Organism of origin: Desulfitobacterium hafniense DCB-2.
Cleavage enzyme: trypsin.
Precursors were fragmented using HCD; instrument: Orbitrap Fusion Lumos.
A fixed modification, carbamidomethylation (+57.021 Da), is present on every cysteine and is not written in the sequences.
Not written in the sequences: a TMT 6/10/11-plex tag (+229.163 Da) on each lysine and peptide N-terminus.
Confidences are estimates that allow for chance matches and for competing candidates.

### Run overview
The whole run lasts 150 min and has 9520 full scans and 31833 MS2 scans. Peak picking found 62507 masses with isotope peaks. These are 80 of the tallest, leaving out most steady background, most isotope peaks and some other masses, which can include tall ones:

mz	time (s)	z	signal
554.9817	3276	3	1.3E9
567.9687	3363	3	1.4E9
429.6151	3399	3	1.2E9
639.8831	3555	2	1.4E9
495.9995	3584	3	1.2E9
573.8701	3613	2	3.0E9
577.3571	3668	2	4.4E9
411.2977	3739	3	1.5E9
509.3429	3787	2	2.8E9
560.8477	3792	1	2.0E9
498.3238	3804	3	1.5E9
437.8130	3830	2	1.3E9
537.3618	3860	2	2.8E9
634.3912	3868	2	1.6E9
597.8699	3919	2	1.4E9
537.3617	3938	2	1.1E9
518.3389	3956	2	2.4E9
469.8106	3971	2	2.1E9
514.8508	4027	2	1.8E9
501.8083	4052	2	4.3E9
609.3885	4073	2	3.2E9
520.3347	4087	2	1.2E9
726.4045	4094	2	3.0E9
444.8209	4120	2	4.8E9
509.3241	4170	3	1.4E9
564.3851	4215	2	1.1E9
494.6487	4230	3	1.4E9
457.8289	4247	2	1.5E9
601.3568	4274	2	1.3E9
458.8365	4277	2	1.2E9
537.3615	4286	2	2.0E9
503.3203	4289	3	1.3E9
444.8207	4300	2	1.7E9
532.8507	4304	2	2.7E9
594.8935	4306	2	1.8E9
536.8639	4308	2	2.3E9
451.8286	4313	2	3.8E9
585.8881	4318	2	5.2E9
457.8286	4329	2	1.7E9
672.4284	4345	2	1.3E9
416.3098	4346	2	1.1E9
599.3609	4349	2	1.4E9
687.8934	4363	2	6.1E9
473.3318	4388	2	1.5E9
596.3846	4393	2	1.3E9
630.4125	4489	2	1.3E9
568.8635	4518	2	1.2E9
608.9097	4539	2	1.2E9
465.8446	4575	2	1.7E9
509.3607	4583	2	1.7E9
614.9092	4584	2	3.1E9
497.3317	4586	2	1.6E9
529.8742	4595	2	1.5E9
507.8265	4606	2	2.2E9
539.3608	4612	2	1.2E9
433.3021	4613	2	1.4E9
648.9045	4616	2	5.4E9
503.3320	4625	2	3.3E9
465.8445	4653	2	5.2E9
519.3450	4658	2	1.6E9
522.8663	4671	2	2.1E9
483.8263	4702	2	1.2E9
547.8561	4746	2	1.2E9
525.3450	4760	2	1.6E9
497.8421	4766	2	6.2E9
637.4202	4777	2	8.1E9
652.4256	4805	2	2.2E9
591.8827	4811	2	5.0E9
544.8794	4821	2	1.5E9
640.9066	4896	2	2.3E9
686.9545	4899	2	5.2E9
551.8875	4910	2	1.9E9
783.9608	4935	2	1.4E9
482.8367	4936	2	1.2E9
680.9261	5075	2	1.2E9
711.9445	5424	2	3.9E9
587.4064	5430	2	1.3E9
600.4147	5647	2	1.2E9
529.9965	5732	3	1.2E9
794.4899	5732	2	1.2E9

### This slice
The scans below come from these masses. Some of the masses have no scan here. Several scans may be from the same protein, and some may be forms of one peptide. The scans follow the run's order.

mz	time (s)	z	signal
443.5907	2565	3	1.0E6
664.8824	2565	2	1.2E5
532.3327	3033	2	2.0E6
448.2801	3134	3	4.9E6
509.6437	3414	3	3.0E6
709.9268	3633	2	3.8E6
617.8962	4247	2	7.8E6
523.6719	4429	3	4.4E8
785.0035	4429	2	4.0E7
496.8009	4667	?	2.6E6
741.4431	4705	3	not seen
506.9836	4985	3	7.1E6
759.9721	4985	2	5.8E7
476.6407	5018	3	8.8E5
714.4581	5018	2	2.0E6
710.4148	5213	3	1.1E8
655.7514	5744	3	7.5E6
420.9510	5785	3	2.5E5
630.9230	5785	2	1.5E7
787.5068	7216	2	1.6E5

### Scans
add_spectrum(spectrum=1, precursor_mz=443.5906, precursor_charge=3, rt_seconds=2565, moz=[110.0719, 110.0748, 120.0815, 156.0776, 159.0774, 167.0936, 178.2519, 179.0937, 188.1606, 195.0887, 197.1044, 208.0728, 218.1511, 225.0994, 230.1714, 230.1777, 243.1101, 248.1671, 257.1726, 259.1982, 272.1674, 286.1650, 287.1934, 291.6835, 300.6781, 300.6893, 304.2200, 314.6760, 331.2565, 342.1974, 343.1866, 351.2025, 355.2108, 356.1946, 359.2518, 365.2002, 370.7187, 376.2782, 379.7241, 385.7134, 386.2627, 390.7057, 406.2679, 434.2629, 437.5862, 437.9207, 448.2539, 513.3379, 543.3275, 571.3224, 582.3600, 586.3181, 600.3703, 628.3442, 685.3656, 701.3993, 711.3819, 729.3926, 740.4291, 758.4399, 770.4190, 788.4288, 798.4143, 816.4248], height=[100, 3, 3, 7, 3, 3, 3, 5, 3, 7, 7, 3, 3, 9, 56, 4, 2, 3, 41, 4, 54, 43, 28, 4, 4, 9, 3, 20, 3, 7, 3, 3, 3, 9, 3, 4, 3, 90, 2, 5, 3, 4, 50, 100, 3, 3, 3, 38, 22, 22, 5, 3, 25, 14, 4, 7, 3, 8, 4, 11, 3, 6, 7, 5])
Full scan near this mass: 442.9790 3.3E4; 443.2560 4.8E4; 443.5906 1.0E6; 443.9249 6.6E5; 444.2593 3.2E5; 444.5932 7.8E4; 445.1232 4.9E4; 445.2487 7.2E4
Assignment: GFHGTSHK
Probability: 99%
Assignments:
imm(H)	110.0719
imm(F)	120.0815
GT internal	159.0774
HG-CO internal	167.0936
HG internal	195.0887
SH-CO internal	197.1044
SH internal	225.0994
tag ion	230.1714
y2(2+)	257.1726
a1	259.1982
b3(2+)	286.1650
b1	287.1934
y3-H2O(2+)	291.6835
y3(2+)	300.6893
b4(2+)	314.6760
b5-H2O(2+)	356.1946
y1-NH3	359.2518
b5(2+)	365.2002
y5-H2O(2+)	370.7187
y1	376.2782
y5(2+)	379.7241
a2	406.2679
b2	434.2629
precursor-H2O(3+)	437.5862
precursor-H2O(3+) iso1	437.9207
y6(2+)	448.2539
y2	513.3379
a3	543.3275
b3	571.3224
y3-H2O	582.3600
y3	600.3703
b4	628.3442
a5	701.3993
b5-H2O	711.3819
b5	729.3926
y5-H2O	740.4291
y5	758.4399
a6	788.4288
b6-H2O	798.4143
b6	816.4248

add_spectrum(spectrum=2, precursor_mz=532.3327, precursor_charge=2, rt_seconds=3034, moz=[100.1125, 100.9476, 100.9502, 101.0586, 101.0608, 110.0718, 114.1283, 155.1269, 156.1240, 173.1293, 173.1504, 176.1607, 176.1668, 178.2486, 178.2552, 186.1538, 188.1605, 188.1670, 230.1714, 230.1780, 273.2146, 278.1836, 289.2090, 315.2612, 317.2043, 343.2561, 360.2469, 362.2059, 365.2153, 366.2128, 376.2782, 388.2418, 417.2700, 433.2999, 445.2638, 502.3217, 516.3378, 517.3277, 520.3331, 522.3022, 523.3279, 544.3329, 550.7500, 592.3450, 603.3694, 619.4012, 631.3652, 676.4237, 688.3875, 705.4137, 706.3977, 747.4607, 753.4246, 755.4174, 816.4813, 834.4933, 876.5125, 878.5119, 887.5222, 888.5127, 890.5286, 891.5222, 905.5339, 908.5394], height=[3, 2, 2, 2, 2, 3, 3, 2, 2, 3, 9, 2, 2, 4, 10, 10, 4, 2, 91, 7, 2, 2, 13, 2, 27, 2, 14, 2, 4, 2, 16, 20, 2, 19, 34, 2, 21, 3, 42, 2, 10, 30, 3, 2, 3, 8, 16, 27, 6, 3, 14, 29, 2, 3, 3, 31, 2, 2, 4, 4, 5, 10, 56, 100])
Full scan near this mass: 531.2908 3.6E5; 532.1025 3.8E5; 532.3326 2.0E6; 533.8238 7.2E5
Assignment: SAGVSGK
Probability: 99%
Assignments:
tag ion	230.1714
a1	289.2090
b1	317.2043
a2	360.2469
y1	376.2782
b2	388.2418
a3	417.2700
y2	433.2999
b3	445.2638
y3-H2O	502.3217
a4	516.3378
y3	520.3331
precursor-H2O(2+)	523.3279
b4	544.3329
a5	603.3694
y4	619.4012
b5	631.3652
y5	676.4237
b6	688.3875
y6	747.4607

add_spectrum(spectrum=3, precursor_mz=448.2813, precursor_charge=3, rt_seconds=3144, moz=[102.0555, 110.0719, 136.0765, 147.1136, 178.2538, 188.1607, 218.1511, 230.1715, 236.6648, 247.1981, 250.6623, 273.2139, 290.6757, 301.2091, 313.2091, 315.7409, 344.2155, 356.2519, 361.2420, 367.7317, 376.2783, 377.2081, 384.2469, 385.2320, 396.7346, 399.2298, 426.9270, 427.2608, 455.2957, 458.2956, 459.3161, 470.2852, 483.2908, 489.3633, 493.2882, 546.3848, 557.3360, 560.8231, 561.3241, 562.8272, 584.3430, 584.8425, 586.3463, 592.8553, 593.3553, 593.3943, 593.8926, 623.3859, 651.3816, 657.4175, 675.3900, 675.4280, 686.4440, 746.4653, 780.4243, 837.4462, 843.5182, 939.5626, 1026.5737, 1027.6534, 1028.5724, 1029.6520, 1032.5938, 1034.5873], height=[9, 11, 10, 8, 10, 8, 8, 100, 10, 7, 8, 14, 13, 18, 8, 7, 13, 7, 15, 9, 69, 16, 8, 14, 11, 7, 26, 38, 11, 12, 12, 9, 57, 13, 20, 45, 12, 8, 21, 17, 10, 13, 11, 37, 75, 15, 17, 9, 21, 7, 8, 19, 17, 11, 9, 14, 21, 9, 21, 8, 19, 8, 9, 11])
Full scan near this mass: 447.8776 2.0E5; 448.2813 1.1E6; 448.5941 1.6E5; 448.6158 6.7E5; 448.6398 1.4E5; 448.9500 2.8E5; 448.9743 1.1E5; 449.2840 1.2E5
Assignment: NRPAEGLK
Probability: 99%
Assignments:
imm(E)	102.0555
tag ion	230.1715
b2(2+)	250.6623
b3-NH3(2+)	290.6757
b1	344.2155
y1	376.2783
b5(2+)	399.2298
b2-NH3	483.2908
y2	489.3633
y3	546.3848
b4-NH3	651.3816
y4-H2O	657.4175
y4	675.4280
y5	746.4653
b5-NH3	780.4243
b6-NH3	837.4462
y6	843.5182

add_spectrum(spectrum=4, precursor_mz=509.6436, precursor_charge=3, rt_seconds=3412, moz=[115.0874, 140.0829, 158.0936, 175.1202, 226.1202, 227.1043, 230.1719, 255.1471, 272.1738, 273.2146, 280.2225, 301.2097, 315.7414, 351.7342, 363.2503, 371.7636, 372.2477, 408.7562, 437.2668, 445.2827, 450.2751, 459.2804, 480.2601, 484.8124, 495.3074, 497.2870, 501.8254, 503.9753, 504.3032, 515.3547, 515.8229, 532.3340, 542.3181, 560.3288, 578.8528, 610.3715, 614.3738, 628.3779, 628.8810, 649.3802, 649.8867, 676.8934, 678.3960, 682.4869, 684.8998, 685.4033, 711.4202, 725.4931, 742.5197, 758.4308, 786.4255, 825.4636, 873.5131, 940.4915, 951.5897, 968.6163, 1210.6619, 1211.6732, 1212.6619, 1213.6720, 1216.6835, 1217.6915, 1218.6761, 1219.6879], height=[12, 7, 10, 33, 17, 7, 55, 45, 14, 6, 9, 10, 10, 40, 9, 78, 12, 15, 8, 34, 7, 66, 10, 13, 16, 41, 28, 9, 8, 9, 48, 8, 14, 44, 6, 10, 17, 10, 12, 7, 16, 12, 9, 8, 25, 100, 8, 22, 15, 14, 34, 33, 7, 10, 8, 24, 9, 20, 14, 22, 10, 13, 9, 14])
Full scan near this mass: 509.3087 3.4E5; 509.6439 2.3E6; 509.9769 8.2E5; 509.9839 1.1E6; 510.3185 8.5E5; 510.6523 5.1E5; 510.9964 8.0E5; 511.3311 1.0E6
Assignment: KDNTLPQPR
Probability: 99%
Assignments:
y1-NH3	158.0936
y1	175.1202
tag ion	230.1719
y2-NH3	255.1471
y2	272.1738
b2(2+)	351.7342
b3(2+)	408.7562
b4-H2O(2+)	450.2751
b4(2+)	459.2804
y4-NH3	480.2601
y4	497.2870
b5(2+)	515.8229
y5	610.3715
b7(2+)	628.3779
b7(2+) iso1	628.8810
y6	711.4202
y7	825.4636
y8	940.4915

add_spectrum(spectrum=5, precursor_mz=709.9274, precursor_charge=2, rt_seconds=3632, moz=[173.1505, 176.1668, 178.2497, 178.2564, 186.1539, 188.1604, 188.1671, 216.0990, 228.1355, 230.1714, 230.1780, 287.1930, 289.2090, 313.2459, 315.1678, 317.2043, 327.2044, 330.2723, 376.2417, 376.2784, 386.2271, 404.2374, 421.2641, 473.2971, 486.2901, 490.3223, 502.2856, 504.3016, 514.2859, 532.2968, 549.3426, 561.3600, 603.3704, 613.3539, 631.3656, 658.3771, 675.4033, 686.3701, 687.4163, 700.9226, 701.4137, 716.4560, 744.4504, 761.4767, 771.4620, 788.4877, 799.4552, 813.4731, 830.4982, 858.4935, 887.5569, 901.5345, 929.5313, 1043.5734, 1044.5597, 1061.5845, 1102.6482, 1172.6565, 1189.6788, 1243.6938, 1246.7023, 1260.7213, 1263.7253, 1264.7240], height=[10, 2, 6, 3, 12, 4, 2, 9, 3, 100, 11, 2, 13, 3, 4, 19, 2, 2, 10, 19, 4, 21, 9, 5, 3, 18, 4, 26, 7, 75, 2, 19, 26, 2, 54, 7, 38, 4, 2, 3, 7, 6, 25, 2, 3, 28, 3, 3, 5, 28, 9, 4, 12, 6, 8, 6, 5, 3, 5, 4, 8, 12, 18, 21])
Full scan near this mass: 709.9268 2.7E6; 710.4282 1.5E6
Assignment: SSQVINANK
Probability: 99%
Assignments:
SQ internal	216.0990
QV internal	228.1355
tag ion	230.1714
a1	289.2090
SQV internal	315.1678
b1	317.2043
VIN internal	327.2044
a2	376.2417
y1	376.2784
b2-H2O	386.2271
b2	404.2374
y2-NH3	473.2971
y2	490.3223
a3	504.3016
b3-H2O	514.2859
b3	532.2968
y3	561.3600
a4	603.3704
b4-H2O	613.3539
b4	631.3656
y4-NH3	658.3771
y4	675.4033
precursor-H2O(2+)	700.9226
precursor-NH3(2+)	701.4137
a5	716.4560
b5	744.4504
y5-NH3	771.4620
y5	788.4877
a6	830.4982
b6	858.4935
y6	887.5569
a7	901.5345
b7	929.5313
b8	1043.5734
y8	1102.6482

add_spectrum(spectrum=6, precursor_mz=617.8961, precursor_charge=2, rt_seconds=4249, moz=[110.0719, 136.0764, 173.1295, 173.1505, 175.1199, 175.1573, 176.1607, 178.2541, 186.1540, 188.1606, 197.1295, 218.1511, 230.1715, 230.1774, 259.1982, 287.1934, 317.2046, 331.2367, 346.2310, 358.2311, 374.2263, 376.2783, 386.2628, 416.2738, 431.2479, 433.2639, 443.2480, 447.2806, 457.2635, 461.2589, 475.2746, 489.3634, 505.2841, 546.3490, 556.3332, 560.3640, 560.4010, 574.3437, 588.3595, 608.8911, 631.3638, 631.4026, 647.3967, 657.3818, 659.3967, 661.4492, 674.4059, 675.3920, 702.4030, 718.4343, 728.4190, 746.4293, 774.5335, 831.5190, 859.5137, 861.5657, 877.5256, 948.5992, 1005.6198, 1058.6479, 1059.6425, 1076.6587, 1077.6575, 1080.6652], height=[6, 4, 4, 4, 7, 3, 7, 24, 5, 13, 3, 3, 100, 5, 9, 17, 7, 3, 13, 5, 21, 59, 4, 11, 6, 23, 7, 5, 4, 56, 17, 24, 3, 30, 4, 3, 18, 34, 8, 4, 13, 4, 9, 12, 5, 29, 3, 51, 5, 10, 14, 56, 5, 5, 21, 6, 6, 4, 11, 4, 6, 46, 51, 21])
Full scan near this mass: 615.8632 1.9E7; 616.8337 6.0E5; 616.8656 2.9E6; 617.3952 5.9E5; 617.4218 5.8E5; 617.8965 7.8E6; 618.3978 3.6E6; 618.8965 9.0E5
Assignment: GSSITAIK
Probability: 99%
Assignments:
tag ion	230.1715
a1	259.1982
b1	287.1934
a2	346.2310
b2	374.2263
y1	376.2783
a3	433.2639
b3-H2O	443.2480
b3	461.2589
y2	489.3634
a4	546.3490
b4-H2O	556.3332
y3	560.4010
b4	574.3437
precursor-H2O(2+)	608.8911
a5	647.3967
b5-H2O	657.3818
y4	661.4492
b5	675.3920
a6	718.4343
b6-H2O	728.4190
b6	746.4293
y5	774.5335
a7	831.5190
b7	859.5137
y6	861.5657
y7	948.5992

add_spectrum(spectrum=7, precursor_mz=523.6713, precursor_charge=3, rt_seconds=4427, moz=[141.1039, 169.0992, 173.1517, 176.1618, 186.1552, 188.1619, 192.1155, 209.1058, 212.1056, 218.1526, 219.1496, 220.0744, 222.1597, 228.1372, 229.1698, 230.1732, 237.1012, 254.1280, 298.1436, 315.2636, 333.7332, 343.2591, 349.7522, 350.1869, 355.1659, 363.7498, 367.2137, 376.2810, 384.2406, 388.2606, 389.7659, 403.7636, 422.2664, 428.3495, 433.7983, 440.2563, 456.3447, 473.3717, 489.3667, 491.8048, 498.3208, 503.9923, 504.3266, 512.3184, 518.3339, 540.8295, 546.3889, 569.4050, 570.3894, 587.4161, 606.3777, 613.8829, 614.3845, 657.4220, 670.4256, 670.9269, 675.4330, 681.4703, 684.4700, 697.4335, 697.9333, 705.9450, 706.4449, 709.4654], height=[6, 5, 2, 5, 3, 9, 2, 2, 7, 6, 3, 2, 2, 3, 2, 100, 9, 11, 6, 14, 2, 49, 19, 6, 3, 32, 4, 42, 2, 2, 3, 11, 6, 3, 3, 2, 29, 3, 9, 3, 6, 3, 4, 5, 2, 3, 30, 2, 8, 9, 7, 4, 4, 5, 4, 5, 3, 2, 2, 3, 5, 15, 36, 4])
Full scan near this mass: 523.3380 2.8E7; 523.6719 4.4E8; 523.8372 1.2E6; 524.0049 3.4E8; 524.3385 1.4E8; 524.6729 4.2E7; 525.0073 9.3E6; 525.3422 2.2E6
Compared with scan 3, this peptide measures about 226.17 Da heavier. The peaks in common include scan 3's y1, y2, y3 and y4. Shifted by that mass, divided by the ion's charge: that scan's b1 to 570.3894 (b3 here), b2(2+) to 363.7498 (b4(2+) here), b5(2+) to 512.3184 (b7(2+) here).
Assignment: LLNRPAEGLK
Probability: 99%
Assignments:
PA-CO internal	141.1039
PA internal	169.0992
LN internal	228.1372
tag ion	230.1732
PAE internal	298.1436
a1	315.2636
b1	343.2591
PAEG internal	355.1659
b4(2+)	363.7498
y1	376.2810
LNR internal	384.2406
b5-NH3(2+)	403.7636
y6(2+)	422.2664
a2	428.3495
b2	456.3447
y2	489.3667
y7-NH3(2+)	491.8048
b7(2+)	512.3184
b8(2+)	540.8295
y3	546.3889
b3	570.3894
y9(2+)	613.8829
y9(2+) iso1	614.3845
y4-H2O	657.4220
y4	675.4330
b4-NH3	709.4654

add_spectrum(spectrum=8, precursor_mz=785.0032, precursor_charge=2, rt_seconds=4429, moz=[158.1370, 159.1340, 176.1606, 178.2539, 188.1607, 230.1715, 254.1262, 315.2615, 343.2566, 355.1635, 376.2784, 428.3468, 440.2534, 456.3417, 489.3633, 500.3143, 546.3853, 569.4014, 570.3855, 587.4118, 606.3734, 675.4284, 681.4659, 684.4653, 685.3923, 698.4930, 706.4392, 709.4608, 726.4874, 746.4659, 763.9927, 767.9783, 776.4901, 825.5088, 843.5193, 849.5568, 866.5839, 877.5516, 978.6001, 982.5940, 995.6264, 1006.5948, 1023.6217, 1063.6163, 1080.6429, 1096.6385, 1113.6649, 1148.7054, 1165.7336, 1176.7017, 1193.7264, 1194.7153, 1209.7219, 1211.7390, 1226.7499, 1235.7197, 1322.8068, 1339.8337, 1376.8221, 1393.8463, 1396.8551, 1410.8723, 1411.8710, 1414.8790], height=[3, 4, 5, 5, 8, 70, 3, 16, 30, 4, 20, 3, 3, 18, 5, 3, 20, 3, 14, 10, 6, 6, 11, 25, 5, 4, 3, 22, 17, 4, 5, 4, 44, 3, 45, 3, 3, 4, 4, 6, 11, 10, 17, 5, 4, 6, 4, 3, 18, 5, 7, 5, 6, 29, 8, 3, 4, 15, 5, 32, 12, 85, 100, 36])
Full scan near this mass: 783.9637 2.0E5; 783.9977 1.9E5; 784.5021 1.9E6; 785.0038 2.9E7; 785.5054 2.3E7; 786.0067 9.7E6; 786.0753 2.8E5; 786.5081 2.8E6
The same neutral mass as scan 7, in a different charge state and at about the same time. Shared peaks include scan 7's b1, b2, b3, y1, y2, y3 and y4.
Assignment: LLNRPAEGLK
Probability: 99%
Assignments:
tag ion	230.1715
a1	315.2615
b1	343.2566
PAEG internal	355.1635
y1	376.2784
a2	428.3468
b2	456.3417
y2	489.3633
y7(2+)	500.3143
y3	546.3853
b3	570.3855
y4	675.4284
a4	698.4930
b4-NH3	709.4608
b4	726.4874
y5	746.4659
precursor-NH3(2+)	776.4901
y6-H2O	825.5088
y6	843.5193
b6-NH3	877.5516
y7-NH3	982.5940
a7	995.6264
b7-NH3	1006.5948
b7	1023.6217
b8-NH3	1063.6163
b8	1080.6429
y8-NH3	1096.6385
y8	1113.6649
a9	1165.7336
b9-NH3	1176.7017
b9	1193.7264
y9-NH3	1209.7219
y9	1226.7499

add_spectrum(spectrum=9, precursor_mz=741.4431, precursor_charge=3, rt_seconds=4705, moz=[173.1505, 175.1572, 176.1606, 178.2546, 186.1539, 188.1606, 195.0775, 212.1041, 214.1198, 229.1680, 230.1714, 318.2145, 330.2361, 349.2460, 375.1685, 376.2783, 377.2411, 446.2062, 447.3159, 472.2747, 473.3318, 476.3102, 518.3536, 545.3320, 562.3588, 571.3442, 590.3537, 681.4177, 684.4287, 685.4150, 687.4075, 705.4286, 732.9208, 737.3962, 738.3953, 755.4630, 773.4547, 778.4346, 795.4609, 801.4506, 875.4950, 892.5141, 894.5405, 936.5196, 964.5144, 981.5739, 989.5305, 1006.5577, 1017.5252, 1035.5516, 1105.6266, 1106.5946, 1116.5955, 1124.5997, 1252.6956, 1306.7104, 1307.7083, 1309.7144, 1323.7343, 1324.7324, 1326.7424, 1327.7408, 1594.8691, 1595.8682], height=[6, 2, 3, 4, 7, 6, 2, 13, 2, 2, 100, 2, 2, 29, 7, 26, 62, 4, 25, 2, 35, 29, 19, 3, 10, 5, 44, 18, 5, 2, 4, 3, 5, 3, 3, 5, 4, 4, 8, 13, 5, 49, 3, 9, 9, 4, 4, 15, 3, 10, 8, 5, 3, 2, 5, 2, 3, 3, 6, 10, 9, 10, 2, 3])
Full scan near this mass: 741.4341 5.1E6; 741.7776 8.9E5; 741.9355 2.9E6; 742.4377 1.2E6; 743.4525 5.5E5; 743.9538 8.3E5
Assignment: QNVIARSIAINQPDPK
Probability: 90%
Assignments:
tag ion	230.1714
a1	330.2361
y1	376.2783
b2	472.2747
y2	473.3318
b3	571.3442
b4	684.4287
y4	685.4150
b11(2+)	705.4286
b5	755.4630
y5-H2O	795.4609
b14(2+)	875.4950
b6-NH3	894.5405
b7-NH3	981.5739

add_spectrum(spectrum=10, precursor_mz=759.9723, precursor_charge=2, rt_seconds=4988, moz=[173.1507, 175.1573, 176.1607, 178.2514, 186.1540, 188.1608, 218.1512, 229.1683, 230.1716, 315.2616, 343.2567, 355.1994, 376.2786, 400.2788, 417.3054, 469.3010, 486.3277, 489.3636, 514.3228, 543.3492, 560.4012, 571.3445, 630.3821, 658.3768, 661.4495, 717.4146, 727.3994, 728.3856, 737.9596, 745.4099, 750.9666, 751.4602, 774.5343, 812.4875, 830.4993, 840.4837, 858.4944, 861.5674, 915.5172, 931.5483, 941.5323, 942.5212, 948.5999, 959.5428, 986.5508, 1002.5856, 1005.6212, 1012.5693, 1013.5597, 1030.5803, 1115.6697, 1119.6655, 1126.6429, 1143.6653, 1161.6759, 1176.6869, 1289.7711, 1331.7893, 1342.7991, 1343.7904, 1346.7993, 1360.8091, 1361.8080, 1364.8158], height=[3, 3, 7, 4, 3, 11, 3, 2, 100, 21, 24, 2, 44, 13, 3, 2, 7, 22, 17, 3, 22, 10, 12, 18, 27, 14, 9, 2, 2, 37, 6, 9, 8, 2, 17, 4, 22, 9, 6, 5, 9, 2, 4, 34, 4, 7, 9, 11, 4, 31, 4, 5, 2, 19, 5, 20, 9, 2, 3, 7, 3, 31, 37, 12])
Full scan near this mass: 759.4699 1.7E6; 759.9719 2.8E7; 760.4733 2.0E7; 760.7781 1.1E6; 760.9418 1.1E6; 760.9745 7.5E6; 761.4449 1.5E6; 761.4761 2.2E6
Compared with scan 6, the neutral mass is about 284.15 Da heavier. Recurring here: scan 6's y1, y2, y3, y4, y5, y6 and y7. Shifted by that mass: that scan's b1 to 571.3445 (b4 here), b2 to 658.3768 (b5 here), b3 to 745.4099 (b6 here), b4 to 858.4944 (b7 here), b5 to 959.5428 (b8 here).
Assignment: LGNGSSITAIK
Probability: 99%
Assignments:
tag ion	230.1716
a1	315.2616
b1	343.2567
y1	376.2786
b2	400.2788
a3	486.3277
y2	489.3636
b3	514.3228
a4	543.3492
y3	560.4012
b4	571.3445
a5	630.3821
b5	658.3768
y4	661.4495
a6	717.4146
b6-H2O	727.3994
b6-NH3	728.3856
b6	745.4099
precursor-H2O(2+)	750.9666
precursor-NH3(2+)	751.4602
y5	774.5343
a7	830.4993
b7-H2O	840.4837
b7	858.4944
y6	861.5674
a8	931.5483
b8-H2O	941.5323
b8-NH3	942.5212
y7	948.5999
b8	959.5428
a9	1002.5856
y8	1005.6212
b9-H2O	1012.5693
b9-NH3	1013.5597
b9	1030.5803
a10	1115.6697
y9	1119.6655
b10-NH3	1126.6429
b10	1143.6653
y10	1176.6869

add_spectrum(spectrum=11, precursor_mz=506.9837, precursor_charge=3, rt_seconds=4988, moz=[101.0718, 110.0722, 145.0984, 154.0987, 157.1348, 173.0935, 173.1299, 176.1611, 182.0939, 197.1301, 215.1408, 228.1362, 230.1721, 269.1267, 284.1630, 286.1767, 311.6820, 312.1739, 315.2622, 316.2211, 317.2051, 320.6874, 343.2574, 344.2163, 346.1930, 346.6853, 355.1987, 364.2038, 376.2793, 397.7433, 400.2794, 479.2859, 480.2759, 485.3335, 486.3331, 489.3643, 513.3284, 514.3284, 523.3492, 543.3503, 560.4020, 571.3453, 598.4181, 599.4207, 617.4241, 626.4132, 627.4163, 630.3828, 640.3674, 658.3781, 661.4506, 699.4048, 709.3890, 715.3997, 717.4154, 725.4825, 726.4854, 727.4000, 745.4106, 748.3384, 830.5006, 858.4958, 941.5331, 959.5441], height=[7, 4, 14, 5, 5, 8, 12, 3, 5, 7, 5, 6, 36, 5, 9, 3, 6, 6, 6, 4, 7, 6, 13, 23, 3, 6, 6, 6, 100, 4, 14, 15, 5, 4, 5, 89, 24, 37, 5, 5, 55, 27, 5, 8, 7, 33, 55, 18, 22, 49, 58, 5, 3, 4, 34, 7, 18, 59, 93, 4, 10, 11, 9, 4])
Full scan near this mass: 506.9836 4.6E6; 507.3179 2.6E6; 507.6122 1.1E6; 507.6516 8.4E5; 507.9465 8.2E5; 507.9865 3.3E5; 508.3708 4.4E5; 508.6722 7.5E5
Same neutral mass as scan 10, in a different charge state and at about the same time. Recurring here: scan 10's b5, b6, b7, b8, y1, y2, y3 and y4.
Assignment: LGNGSSITAIK
Probability: 99%
Assignments:
TA-CO internal	145.0984
TA internal	173.0935
IT-H2O internal	197.1301
IT internal	215.1408
tag ion	230.1721
ITA internal	286.1767
a1	315.2622
b1	343.2574
y1	376.2793
b2	400.2794
a3	486.3331
y2	489.3643
b3	514.3284
a4	543.3503
y3	560.4020
b4	571.3453
a5	630.3828
b5-H2O	640.3674
b5	658.3781
y4	661.4506
a6	717.4154
b6-H2O	727.4000
b6	745.4106
a7	830.5006
b7	858.4958
b8-H2O	941.5331
b8	959.5441

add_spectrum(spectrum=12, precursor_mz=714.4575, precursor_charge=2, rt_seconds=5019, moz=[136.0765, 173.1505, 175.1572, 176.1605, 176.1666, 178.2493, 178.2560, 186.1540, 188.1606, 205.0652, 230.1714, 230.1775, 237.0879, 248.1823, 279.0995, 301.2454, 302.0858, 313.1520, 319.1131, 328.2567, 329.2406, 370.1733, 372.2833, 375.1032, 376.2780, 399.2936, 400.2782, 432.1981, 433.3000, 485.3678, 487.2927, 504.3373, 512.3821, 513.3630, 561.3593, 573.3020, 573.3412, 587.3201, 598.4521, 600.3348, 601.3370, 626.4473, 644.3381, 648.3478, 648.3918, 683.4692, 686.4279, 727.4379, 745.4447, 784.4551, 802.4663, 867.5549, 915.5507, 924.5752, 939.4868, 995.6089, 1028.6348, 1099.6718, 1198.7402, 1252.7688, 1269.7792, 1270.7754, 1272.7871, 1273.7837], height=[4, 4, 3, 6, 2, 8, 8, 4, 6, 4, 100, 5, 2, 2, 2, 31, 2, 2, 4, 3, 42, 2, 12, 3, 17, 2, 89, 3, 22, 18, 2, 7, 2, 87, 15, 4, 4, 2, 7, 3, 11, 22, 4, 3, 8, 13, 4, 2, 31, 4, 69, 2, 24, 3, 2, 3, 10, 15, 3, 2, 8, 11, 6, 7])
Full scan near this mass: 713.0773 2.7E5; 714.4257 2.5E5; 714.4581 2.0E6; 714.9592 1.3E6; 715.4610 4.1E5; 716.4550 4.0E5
Assignment: VALIGPSGAGK
Probability: 99%
Assignments:
tag ion	230.1714
a1	301.2454
PSGA internal	313.1520
b1	329.2406
PSGAG internal	370.1733
a2	372.2833
y1	376.2780
b2	400.2782
y2	433.3000
a3	485.3678
y3	504.3373
b3	513.3630
y4	561.3593
a4	598.4521
b4	626.4473
y5	648.3918
b5	683.4692
y6-H2O	727.4379
y6	745.4447
y7-H2O	784.4551
y7	802.4663
b7	867.5549
y8	915.5507
b8	924.5752
b9	995.6089
y9	1028.6348
y10	1099.6718

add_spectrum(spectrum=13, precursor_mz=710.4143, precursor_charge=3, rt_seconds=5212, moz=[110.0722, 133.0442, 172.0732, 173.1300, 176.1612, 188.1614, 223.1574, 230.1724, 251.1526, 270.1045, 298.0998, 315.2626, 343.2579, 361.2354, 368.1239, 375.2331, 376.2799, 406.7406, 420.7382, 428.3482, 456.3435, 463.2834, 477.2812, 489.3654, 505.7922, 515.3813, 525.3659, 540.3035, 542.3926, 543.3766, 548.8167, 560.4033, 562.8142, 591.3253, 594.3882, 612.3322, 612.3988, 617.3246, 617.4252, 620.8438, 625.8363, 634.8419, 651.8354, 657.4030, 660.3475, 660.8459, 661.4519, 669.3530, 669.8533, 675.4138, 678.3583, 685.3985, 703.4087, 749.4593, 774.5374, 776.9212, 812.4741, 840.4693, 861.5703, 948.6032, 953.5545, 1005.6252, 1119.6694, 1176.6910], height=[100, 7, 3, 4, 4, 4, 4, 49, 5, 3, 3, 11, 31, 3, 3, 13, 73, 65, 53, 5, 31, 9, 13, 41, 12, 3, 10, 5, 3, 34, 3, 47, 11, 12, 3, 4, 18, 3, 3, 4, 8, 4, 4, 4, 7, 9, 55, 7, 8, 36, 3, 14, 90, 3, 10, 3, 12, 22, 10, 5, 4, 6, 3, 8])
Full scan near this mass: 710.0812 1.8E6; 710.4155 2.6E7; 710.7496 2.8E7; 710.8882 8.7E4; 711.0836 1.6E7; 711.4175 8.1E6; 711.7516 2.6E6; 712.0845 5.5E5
Compared with scan 10, the neutral mass is about 610.29 Da heavier. Shared peaks include scan 10's y3, y4, y5, y6, y7, y8, y9 and y10.
Assignment: LISCHLGNGSSITAIK
Probability: 99%
Assignments:
imm(H)	110.0722
imm(C(cam))	133.0442
GN internal	172.0732
HL-CO internal	223.1574
tag ion	230.1724
HL internal	251.1526
CH-CO internal	270.1045
CH internal	298.0998
a1	315.2626
b1	343.2579
y1	376.2799
b5(2+)	420.7382
a2	428.3482
b2	456.3435
b6(2+)	477.2812
y2	489.3654
b7(2+)	505.7922
a3	515.3813
b3-H2O	525.3659
y3-H2O	542.3926
b3	543.3766
y3	560.4033
b8(2+)	562.8142
b9(2+)	591.3253
b10-H2O(2+)	625.8363
b10(2+)	634.8419
y4	661.4519
b11-H2O(2+)	669.3530
b11-H2O(2+) iso1	669.8533
a4	675.4138
b11(2+)	678.3583
b4-H2O	685.3985
b4	703.4087
y5	774.5374
a5	812.4741
b5	840.4693
y6	861.5703
y7	948.6032
b6	953.5545
y8	1005.6252
y9	1119.6694
y10	1176.6910

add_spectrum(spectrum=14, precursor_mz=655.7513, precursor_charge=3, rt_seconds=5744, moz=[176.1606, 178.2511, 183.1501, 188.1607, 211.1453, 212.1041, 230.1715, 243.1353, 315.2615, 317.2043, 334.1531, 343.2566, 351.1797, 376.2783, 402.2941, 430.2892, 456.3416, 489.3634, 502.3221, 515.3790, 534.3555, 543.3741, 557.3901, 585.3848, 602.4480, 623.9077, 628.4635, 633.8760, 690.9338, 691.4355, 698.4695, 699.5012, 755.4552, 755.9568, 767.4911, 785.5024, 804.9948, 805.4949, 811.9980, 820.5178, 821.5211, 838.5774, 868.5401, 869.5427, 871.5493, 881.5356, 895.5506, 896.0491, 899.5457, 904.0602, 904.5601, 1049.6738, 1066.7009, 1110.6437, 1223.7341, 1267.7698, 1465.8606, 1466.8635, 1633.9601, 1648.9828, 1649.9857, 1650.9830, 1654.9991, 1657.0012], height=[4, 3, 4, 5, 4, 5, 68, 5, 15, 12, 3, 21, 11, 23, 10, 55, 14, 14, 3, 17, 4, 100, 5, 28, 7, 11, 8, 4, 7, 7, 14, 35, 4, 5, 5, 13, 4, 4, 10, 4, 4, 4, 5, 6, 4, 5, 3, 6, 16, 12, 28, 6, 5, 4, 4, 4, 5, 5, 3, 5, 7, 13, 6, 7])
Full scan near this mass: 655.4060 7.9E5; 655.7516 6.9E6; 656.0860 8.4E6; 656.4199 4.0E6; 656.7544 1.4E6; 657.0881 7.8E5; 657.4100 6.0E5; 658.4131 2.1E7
Assignment: LLELSNPNRPLLK
Probability: 99%
Assignments:
tag ion	230.1715
a1	315.2615
b1	343.2566
y1	376.2783
b2	456.3416
y2	489.3634
a3	557.3901
b3	585.3848
y3	602.4480
b9(2+)	633.8760
y10(2+)	690.9338
y10(2+) iso1	691.4355
b4	698.4695
y4	699.5012
y11(2+)	755.4552
y11(2+) iso1	755.9568
b5-H2O	767.4911
b5	785.5024
y12(2+)	811.9980
y5-NH3	838.5774
a6	871.5493
b6-H2O	881.5356
b6	899.5457
y7-NH3	1049.6738
y7	1066.7009
b8	1110.6437
y9	1267.7698

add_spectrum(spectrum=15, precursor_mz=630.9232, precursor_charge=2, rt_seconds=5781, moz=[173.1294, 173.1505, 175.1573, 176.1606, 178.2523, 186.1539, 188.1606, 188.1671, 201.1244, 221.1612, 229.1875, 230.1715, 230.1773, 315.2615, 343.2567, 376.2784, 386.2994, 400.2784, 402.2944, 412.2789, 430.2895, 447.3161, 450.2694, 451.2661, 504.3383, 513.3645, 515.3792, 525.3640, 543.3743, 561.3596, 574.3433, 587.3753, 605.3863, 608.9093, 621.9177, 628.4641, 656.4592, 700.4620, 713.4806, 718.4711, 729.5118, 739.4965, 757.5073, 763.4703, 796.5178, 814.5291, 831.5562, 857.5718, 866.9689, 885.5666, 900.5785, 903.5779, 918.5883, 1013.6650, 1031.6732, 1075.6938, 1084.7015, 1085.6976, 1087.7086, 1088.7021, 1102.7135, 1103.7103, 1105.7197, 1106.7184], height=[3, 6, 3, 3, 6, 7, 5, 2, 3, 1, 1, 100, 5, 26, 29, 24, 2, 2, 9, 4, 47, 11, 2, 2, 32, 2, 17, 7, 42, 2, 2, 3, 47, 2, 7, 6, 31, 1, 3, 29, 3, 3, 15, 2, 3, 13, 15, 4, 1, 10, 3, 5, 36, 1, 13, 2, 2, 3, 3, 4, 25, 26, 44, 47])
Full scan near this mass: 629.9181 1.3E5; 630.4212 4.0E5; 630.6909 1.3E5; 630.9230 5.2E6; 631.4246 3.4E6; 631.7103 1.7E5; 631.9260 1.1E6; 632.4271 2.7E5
Assignment: LSLLTGAK
Probability: 99%
Assignments:
SL-CO internal	173.1294
SL internal	201.1244
tag ion	230.1715
a1	315.2615
b1	343.2567
y1	376.2784
a2	402.2944
b2-H2O	412.2789
b2	430.2895
y2	447.3161
y3	504.3383
a3	515.3792
b3-H2O	525.3640
b3	543.3743
y4-H2O	587.3753
y4	605.3863
precursor-H2O(2+)	621.9177
a4	628.4641
b4	656.4592
y5-H2O	700.4620
y5	718.4711
a5	729.5118
b5-H2O	739.4965
b5	757.5073
b6-H2O	796.5178
b6	814.5291
y6	831.5562
a7	857.5718
b7	885.5666
y7-H2O	900.5785
y7	918.5883

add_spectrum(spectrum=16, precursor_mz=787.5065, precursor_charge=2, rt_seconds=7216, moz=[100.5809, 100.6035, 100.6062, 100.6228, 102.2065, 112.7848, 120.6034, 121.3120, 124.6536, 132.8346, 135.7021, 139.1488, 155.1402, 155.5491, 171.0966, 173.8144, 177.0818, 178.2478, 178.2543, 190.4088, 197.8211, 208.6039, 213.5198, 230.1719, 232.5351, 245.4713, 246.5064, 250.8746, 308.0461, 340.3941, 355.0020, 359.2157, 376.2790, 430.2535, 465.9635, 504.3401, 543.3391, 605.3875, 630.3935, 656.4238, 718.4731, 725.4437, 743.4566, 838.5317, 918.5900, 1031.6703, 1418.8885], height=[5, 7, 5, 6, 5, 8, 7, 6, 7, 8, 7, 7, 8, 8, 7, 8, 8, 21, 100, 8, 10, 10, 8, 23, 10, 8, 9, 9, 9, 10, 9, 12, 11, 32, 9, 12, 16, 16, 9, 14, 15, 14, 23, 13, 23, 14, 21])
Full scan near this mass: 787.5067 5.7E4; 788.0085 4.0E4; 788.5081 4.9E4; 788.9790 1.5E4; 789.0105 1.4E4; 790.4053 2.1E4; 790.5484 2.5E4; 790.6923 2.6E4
Compared with scan 15, the neutral mass is about 313.17 Da heavier. Recurring here: that scan's y1, y3, y4, y5 and y7. Shifted by that mass: that scan's b1 to 656.4238 (b4 here), b2 to 743.4566 (b5 here).
Assignment: EALLSLLTGAK
Probability: 99%
Assignments:
tag ion	230.1719
b1	359.2157
y1	376.2790
b2	430.2535
y3	504.3401
b3	543.3391
y4	605.3875
b4	656.4238
y5	718.4731
b5-H2O	725.4437
b5	743.4566
b6-H2O	838.5317
y7	918.5900
y8	1031.6703

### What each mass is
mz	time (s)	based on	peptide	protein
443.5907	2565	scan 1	GFHGTSHK	ackA
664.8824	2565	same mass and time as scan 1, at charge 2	GFHGTSHK	ackA
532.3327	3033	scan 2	SAGVSGK	cobT
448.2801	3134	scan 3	NRPAEGLK	ackA
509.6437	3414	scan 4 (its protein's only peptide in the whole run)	KDNTLPQPR	Serine-type D-Ala-D-Ala carboxypeptidase (B8FWF9) (rests on one peptide)
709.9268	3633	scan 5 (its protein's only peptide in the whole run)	SSQVINANK	Uncharacterized protein (B8FX89) (rests on one peptide)
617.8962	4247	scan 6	GSSITAIK	ackA
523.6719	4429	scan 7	LLNRPAEGLK	ackA
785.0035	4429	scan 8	LLNRPAEGLK	ackA
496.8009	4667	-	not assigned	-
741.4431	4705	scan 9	QNVIARSIAINQPDPK	cobT
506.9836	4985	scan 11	LGNGSSITAIK	ackA
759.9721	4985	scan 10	LGNGSSITAIK	ackA
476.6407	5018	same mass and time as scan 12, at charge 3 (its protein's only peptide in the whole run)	VALIGPSGAGK	ABC transporter, CydDC cysteine exporter (CydDC-E) family, permease/ATP-binding protein CydD (B8G250) (rests on one peptide)
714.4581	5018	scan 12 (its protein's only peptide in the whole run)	VALIGPSGAGK	ABC transporter, CydDC cysteine exporter (CydDC-E) family, permease/ATP-binding protein CydD (B8G250) (rests on one peptide)
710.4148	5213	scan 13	LISCHLGNGSSITAIK	ackA
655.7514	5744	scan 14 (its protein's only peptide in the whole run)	LLELSNPNRPLLK	Metal dependent phosphohydrolase (B8FUL4) (rests on one peptide)
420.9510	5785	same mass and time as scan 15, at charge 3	LSLLTGAK	cobT
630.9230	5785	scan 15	LSLLTGAK	cobT
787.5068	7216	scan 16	EALLSLLTGAK	cobT

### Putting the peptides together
- Scans 1, 3, 6, 7, 8, 10, 11 and 13: 6 peptides of Acetate kinase (ackA, B8FRT2). These scans cover residues 178-185 and 194-219 of its 399 residues.
- Scans 2, 9, 15 and 16: 4 peptides of Nicotinate-nucleotide--dimethylbenzimidazole phosphoribosyltransferase (cobT, B8G2F3). These scans cover residues 165-175, 232-247 and 361-367 of its 368 residues.